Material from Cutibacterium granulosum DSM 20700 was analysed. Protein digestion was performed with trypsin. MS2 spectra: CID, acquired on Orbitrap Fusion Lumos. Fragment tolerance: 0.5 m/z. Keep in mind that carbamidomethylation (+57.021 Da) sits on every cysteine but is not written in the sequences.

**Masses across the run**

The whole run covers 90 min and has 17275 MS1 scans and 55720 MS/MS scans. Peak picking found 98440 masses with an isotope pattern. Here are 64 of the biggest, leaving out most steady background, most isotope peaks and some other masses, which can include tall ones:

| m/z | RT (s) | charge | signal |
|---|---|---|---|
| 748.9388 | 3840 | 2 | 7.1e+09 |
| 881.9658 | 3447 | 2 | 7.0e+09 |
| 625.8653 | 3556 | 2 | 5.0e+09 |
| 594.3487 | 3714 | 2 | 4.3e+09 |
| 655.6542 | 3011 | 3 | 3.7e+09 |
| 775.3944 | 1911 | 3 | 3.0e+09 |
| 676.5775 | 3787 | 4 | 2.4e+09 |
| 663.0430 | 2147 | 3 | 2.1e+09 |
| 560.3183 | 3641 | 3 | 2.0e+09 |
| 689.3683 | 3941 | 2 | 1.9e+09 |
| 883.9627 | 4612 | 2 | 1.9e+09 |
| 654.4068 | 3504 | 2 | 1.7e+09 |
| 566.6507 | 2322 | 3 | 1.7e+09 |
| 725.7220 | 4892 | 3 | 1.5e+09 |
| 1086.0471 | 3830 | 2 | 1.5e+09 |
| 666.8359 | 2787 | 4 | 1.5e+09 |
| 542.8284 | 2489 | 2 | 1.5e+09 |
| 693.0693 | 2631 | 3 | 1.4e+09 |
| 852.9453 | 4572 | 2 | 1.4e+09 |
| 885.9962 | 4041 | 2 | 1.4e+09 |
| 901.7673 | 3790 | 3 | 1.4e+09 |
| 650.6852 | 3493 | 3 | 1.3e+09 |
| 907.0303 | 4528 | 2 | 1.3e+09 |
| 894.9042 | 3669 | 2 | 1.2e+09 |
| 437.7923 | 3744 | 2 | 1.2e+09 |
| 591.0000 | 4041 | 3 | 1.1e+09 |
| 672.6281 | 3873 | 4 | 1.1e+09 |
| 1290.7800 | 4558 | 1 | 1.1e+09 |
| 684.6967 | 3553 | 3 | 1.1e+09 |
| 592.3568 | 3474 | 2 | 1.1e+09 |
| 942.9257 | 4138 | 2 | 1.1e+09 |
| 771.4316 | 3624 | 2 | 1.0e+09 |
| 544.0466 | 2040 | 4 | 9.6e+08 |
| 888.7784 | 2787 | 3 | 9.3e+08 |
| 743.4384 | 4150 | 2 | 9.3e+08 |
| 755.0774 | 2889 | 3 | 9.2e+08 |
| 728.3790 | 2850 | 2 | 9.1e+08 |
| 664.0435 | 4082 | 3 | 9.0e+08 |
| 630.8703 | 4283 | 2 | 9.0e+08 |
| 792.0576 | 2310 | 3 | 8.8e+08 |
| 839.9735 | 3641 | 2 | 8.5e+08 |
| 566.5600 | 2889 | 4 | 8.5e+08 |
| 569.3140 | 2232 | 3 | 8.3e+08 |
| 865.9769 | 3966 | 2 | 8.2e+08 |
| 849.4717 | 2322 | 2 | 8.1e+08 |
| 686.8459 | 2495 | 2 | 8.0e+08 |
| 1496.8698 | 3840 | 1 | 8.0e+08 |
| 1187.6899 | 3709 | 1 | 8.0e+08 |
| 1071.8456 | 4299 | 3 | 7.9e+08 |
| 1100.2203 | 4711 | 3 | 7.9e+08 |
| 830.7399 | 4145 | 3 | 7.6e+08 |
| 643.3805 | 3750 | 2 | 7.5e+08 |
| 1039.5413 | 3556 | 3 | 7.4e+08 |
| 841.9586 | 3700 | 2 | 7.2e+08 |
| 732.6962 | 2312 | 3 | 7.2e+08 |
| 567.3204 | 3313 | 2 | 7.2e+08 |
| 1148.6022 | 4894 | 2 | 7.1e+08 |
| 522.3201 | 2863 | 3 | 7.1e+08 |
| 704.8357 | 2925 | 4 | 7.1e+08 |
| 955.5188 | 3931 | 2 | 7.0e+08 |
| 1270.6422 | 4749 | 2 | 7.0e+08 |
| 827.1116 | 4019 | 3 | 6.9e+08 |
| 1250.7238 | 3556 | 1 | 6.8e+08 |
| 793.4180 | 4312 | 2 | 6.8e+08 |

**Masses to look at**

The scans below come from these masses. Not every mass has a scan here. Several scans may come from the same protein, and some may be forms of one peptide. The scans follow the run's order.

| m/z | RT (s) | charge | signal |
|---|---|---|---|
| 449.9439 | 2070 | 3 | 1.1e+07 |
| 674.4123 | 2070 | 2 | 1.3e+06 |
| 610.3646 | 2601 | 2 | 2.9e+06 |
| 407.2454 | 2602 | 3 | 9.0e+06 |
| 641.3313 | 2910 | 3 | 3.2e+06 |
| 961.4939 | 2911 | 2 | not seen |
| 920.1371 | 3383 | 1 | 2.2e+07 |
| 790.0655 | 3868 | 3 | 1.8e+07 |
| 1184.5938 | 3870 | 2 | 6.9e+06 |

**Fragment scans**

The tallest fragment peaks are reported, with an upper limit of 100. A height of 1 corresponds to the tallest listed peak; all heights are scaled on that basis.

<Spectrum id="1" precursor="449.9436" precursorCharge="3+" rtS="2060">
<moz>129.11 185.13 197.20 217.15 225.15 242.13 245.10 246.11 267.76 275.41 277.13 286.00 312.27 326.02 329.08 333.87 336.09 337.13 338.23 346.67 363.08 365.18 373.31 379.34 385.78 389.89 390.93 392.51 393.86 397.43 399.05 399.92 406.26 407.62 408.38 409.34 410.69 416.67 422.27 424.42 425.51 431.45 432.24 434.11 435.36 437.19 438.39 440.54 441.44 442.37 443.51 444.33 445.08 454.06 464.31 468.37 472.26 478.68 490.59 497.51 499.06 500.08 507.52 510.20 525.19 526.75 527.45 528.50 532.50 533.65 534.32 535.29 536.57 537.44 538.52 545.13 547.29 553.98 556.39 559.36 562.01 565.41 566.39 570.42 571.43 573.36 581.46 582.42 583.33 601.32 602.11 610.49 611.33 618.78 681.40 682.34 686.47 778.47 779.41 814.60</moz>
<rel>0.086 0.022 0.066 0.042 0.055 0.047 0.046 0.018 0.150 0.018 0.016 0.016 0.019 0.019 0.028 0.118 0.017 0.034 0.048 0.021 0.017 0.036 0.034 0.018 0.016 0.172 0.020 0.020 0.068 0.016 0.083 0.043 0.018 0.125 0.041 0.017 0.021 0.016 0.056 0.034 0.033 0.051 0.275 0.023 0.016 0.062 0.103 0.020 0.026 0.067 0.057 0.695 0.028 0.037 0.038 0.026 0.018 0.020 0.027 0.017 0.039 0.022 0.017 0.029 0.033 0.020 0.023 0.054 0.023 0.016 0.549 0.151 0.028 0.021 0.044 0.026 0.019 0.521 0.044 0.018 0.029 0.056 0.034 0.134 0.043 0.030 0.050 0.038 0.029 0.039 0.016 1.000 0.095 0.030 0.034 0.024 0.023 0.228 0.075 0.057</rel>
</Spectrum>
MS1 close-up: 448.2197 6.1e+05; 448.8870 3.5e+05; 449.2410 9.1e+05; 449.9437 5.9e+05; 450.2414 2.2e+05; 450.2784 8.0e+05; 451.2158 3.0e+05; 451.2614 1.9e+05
Shortlist:
* KLSLKPFPVYR	almost certain
What each peak is: b2-NH3 = 225.15, b2 = 242.13, y4^2 = 267.76, y2 = 338.23, y6^2 = 389.89, b7-H2O^2 = 399.05, y10^3 or b7^2 = 407.62, y3 = 437.19, b4 = 442.37, parent-H2O^3 = 444.33, y4 = 534.32, y4 13C = 535.29, y9^2 = 553.98, b5 = 570.42, b5 13C = 571.43, y10^2 = 610.49, y5 = 681.40, y6 = 778.47, y6 13C = 779.41, b7 = 814.60

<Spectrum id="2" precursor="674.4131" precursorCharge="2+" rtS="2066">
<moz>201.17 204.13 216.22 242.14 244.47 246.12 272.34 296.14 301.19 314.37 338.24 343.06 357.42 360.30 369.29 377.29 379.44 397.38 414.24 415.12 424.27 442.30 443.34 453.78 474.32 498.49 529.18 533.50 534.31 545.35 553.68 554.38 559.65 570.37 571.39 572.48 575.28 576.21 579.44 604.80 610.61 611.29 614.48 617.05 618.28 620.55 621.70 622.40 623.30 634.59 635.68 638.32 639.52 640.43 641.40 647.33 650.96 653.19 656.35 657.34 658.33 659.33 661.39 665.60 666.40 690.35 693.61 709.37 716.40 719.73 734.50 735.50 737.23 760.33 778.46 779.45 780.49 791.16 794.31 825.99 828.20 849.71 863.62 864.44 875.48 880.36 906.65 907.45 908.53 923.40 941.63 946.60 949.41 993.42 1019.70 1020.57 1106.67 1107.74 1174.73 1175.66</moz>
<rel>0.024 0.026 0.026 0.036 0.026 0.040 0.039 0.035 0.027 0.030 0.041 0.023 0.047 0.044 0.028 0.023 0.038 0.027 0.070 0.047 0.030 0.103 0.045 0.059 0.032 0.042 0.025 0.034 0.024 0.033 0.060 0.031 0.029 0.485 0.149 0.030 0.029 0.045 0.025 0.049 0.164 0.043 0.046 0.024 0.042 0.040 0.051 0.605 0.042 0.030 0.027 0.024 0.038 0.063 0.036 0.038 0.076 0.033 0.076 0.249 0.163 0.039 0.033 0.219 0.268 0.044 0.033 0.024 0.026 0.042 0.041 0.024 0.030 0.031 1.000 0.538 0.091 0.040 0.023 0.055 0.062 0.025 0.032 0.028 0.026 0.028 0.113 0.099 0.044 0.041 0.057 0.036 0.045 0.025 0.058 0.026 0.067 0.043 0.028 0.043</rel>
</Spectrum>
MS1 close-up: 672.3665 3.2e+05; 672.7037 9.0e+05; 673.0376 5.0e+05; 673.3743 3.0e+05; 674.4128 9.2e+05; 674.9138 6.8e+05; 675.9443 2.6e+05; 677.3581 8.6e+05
Same neutral mass as scan 1, in a different charge state and at about the same time. The peaks in common include that scan's b2, b4, b5, y2, y4, y6 and y10^2.
Shortlist:
* KLSLKPFPVYR	almost certain
What each peak is: b2 = 242.14, a3 = 301.19, y2 = 338.24, b4-H2O = 424.27, b4 = 442.30, y4 = 534.31, b5 = 570.37, b5 13C = 571.39, y10^2 = 610.61, parent-H2O^2 = 665.60, y6 = 778.46, y6 13C = 779.45, y7 = 906.65, y8 = 1019.70, y8 13C = 1020.57, y9 = 1106.67, y9 13C = 1107.74

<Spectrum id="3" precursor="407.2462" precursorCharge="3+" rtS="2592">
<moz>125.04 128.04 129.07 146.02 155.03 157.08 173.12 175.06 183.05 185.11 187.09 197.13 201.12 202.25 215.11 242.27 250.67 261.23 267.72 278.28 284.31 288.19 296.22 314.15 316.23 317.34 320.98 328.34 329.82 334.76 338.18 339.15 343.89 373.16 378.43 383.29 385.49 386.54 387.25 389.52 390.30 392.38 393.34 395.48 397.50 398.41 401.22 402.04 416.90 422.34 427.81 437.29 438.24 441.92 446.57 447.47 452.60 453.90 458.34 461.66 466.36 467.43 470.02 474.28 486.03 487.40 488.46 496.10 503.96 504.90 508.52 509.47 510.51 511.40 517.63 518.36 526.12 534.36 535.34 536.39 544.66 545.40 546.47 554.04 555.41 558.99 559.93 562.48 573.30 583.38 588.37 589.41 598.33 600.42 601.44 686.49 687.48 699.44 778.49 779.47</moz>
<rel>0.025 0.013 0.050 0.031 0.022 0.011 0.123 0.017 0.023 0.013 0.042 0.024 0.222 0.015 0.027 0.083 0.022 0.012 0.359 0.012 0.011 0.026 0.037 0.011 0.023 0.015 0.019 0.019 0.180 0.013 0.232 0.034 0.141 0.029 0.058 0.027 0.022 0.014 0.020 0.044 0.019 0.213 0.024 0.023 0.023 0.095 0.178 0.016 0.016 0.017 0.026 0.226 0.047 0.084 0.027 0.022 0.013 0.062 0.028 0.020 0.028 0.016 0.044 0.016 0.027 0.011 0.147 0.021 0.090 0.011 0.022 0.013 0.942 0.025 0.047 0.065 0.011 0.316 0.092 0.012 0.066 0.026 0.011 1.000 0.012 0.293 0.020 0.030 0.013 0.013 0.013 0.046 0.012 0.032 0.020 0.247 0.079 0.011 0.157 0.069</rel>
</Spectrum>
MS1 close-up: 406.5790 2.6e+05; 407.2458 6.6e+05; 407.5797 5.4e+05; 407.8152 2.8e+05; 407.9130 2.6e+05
Against scan 1, this peptide measures about 128.09 Da lighter. The peaks in common include scan 1's y2, y3, y4, y4^2, y6 and y9^2. Moved by the same mass: scan 1's b7 to 686.49 (b6 here).
Shortlist:
* LSLKPFPVYR	almost certain
What each peak is: a2 = 173.12, b2 = 201.12, y4^2 = 267.72, b3-H2O = 296.22, y2 = 338.18, b6^2 = 343.89, b7^2 = 392.38, y3 = 437.29, y3 13C = 438.24, b8^2 = 441.92, y7^2 = 453.90, y8^2 = 510.51, y4 = 534.36, y4 13C = 535.34, y9^2 = 554.04, b6 = 686.49, b6 13C = 687.48, y6 = 778.49, y6 13C = 779.47

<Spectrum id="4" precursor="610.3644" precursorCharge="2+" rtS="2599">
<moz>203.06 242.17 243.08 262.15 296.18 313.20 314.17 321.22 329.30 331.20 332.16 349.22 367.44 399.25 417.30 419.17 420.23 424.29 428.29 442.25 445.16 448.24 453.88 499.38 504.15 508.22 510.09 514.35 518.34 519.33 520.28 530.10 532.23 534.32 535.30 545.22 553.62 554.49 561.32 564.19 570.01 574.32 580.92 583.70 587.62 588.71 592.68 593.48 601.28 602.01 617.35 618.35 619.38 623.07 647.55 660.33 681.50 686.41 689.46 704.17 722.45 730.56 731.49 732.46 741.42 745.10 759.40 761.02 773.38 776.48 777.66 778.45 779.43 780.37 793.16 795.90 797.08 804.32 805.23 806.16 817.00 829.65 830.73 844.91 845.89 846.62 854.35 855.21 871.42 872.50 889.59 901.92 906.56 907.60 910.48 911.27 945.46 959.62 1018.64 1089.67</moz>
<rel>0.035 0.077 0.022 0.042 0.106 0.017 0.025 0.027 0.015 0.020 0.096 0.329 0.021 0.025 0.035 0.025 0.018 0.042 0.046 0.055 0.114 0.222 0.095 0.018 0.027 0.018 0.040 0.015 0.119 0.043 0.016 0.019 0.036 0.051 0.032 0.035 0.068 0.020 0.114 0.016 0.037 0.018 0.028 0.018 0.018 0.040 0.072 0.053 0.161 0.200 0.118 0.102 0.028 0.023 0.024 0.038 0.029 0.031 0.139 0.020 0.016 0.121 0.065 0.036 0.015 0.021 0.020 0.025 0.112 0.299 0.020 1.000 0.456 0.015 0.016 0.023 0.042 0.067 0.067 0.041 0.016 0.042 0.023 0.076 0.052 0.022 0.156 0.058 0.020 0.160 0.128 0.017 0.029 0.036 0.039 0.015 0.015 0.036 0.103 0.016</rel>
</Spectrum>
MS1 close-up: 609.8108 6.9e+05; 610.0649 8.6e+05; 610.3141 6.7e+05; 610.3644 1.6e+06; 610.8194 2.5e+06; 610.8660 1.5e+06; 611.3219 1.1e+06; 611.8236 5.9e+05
Same neutral mass as scan 3, at another charge and at about the same time. Recurring here: scan 3's b6, y4, y6 and y7^2.
Shortlist:
* LSLKPFPVYR	almost certain
What each peak is: b3-H2O = 296.18, b3 = 314.17, y2-NH3 = 321.22, b4-H2O = 424.29, b4 = 442.25, y7^2 = 453.88, y4 = 534.32, parent-H2O^2 = 601.28, y5 = 681.50, b6 = 686.41, y6 = 778.45, y6 13C = 779.43, y7-NH3 = 889.59, y7 = 906.56

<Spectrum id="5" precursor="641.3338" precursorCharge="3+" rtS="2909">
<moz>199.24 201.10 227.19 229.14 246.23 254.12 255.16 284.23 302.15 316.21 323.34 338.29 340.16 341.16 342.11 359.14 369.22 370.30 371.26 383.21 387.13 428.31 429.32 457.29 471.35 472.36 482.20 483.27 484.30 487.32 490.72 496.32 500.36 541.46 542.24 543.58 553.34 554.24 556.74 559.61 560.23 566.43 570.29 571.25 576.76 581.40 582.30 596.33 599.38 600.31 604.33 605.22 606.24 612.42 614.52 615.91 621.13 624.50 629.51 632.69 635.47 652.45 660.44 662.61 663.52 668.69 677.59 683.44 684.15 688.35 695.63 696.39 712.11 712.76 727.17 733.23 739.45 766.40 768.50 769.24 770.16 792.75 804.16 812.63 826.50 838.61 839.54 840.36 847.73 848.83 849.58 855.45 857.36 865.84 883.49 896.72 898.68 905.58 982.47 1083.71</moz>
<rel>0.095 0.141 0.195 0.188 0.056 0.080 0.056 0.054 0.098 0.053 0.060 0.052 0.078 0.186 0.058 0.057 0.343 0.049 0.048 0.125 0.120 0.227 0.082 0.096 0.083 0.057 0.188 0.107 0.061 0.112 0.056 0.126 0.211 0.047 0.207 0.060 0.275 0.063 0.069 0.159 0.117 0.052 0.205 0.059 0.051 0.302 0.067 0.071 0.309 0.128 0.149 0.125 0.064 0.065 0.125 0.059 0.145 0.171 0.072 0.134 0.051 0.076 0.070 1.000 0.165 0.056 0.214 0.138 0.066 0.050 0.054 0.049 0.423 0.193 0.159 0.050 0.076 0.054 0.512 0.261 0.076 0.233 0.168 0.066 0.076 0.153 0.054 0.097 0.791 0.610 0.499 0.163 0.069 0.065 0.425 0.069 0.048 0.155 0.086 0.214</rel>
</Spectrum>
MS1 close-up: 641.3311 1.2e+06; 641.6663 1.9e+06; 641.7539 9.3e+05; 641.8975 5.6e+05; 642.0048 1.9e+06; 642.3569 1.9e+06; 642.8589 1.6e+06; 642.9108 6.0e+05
Shortlist:
* LDSALVPQWGNAADHVTK	almost certain
What each peak is: a2 = 201.10, b2 = 229.14, b3 = 316.21, b4-H2O = 369.22, b4-H2O 13C = 370.30, b4 = 387.13, y8^2 = 428.31, b5 = 500.36, b6-H2O or y5-H2O = 581.40, y5 or b6 = 599.38, y6-H2O = 652.45, y12^2 or b13^2 = 662.61, y13^2 = 712.11, y14^2 = 768.50, y15^2 = 804.16, y16^2 = 847.73, y8 = 855.45

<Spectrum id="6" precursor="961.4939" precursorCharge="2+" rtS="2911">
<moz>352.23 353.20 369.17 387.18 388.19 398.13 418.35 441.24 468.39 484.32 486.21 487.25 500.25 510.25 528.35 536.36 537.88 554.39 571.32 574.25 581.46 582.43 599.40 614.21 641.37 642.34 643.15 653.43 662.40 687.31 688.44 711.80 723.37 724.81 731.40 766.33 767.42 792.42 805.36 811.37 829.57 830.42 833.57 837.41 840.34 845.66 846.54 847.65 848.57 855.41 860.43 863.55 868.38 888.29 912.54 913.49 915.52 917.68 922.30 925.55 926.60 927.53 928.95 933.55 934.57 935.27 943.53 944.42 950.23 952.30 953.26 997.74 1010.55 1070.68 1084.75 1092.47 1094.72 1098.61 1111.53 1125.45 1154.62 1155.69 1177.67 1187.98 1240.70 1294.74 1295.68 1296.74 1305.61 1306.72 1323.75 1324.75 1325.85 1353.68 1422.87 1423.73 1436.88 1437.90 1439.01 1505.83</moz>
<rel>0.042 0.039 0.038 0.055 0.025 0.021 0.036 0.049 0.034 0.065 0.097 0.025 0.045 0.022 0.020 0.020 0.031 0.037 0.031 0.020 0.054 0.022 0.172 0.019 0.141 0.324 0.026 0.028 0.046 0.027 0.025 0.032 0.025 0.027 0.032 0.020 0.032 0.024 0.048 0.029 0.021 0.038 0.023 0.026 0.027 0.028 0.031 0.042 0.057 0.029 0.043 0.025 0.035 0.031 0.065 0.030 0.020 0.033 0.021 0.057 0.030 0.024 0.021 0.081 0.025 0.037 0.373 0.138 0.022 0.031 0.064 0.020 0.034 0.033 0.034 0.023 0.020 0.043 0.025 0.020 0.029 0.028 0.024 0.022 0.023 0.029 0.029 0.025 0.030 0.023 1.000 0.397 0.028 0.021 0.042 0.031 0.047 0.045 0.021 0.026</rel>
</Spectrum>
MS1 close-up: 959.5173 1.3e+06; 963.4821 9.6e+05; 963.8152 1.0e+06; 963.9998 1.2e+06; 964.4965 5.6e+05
Same neutral mass as scan 5, in a different charge state and at about the same time. Recurring here: scan 5's b4, b5 and y8.
Shortlist:
* LDSALVPQWGNAADHVTK	almost certain
What each peak is: b4-H2O = 369.17, b4 = 387.18, y4 = 484.32, b5 = 500.25, a6 = 571.32, y5 or b6 = 599.40, y8 = 855.41, y9 = 912.54, y9 13C = 913.49, b9 = 1010.55, y10 = 1098.61, y12 = 1323.75, y12 13C = 1324.75, y13 = 1422.87, y13 13C = 1423.73

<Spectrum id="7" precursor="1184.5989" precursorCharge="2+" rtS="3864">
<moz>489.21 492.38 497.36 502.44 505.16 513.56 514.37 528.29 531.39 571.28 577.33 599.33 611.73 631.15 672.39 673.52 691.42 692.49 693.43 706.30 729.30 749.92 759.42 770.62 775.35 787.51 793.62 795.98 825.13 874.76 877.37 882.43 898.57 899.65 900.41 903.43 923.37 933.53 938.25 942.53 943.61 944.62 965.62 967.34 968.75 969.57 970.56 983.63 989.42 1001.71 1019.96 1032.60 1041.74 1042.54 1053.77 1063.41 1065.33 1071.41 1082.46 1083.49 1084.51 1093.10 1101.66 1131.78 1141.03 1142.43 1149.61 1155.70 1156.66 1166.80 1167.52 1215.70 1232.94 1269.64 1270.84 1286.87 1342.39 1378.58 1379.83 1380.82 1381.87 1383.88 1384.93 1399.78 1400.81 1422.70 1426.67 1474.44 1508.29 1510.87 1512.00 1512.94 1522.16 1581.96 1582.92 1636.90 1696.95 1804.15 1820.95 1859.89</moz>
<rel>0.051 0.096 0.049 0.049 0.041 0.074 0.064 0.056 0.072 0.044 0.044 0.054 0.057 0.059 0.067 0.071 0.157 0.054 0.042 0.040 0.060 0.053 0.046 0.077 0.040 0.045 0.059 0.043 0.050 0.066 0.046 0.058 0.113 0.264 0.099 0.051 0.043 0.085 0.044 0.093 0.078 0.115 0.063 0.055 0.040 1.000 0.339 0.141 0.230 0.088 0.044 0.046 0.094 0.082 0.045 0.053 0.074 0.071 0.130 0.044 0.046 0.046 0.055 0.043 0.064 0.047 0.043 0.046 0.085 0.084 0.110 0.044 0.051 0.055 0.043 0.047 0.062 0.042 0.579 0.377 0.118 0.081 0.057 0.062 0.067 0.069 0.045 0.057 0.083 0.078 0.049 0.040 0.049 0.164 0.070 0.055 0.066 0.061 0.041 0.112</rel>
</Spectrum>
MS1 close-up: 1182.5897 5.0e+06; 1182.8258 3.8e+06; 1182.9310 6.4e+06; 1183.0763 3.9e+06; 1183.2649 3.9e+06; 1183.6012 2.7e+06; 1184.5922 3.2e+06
Shortlist:
* IGQPIYDAMPEAIPLGHFDGAR	highly likely
What each peak is: b5-NH3 = 492.38, b6 = 672.39, b7 = 787.51, y9 = 969.57, y9 13C = 970.56, b9 = 989.42, y10 = 1082.46, y10 13C = 1083.49, b11 = 1215.70, b12-NH3 = 1269.64, b12-NH3 13C = 1270.84, y13 = 1379.83, y13 13C = 1380.82, b13 = 1399.78, b13 13C = 1400.81, y14 = 1510.87, y14 13C = 1512.00, y15 = 1581.96, y15 13C = 1582.92, y16 = 1696.95, y17 = 1859.89

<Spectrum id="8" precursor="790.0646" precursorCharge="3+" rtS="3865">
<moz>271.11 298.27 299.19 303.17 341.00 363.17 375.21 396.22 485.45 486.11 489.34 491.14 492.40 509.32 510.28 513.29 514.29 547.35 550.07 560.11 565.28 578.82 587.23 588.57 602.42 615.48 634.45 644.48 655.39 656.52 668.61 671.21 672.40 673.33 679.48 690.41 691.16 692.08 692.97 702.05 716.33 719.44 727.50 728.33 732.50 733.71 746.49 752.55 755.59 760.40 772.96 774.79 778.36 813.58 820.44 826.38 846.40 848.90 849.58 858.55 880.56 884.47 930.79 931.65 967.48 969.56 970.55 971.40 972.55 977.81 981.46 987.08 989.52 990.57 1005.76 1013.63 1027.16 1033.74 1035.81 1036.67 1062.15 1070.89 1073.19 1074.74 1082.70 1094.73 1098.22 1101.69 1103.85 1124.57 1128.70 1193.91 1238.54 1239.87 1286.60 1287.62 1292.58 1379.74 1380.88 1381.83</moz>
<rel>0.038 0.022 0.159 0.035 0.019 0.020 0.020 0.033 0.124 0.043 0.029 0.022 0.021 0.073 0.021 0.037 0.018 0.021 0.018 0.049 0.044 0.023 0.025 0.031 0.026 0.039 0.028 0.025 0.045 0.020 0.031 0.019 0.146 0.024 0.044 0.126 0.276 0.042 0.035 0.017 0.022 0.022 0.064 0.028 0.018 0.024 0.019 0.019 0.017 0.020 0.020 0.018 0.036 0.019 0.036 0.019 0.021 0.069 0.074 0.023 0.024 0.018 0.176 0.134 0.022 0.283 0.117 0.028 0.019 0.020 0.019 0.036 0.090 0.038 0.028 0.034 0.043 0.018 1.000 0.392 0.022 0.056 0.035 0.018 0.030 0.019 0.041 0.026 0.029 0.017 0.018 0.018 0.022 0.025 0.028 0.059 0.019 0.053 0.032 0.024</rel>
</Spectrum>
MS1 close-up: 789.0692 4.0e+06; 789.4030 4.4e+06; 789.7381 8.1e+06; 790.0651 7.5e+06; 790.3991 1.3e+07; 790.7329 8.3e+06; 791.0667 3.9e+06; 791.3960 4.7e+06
Same neutral mass as scan 7, at another charge and at about the same time. The peaks in common include scan 7's b6, b9, y9, y10 and y13.
Shortlist:
* IGQPIYDAMPEAIPLGHFDGAR	almost certain
What each peak is: b3 = 299.19, y3 = 303.17, b4 = 396.22, y9^2 = 485.45, b5 = 509.32, b5 13C = 510.28, y5 = 565.28, b6-NH3 = 655.39, b6-NH3 13C = 656.52, b6 = 672.40, b6 13C = 673.33, y13^2 = 690.41, y16^2 = 848.90, b8 = 858.55, y17^2 = 930.79, y9 = 969.56, y9 13C = 970.55, y18^2 = 987.08, b9 = 989.52, b9 13C = 990.57, y19^2 = 1035.81, b20^2 = 1062.15, y10 = 1082.70, b12 = 1286.60, y13 = 1379.74, y13 13C = 1380.88

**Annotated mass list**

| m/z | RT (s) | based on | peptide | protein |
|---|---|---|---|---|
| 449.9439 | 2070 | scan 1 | KLSLKPFPVYR | Sugar-binding protein (A0A9X5R356) |
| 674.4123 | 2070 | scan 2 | KLSLKPFPVYR | Sugar-binding protein (A0A9X5R356) |
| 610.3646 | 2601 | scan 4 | LSLKPFPVYR | Sugar-binding protein (A0A9X5R356) |
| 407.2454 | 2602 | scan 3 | LSLKPFPVYR | Sugar-binding protein (A0A9X5R356) |
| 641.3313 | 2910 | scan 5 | LDSALVPQWGNAADHVTK | Sugar-binding protein (A0A9X5R356) |
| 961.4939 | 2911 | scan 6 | LDSALVPQWGNAADHVTK | Sugar-binding protein (A0A9X5R356) |
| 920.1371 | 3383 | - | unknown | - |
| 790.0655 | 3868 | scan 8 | IGQPIYDAMPEAIPLGHFDGAR | Sugar-binding protein (A0A9X5R356) |
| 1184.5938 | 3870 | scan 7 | IGQPIYDAMPEAIPLGHFDGAR | Sugar-binding protein (A0A9X5R356) |

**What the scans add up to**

- Scans 1, 2, 3, 4, 5, 6, 7 and 8: 4 peptides of Sugar-binding protein (L860_09065, A0A9X5R356). These scans cover residues 1706-1727, 1764-1774 and 1804-1821 of its 1868 residues.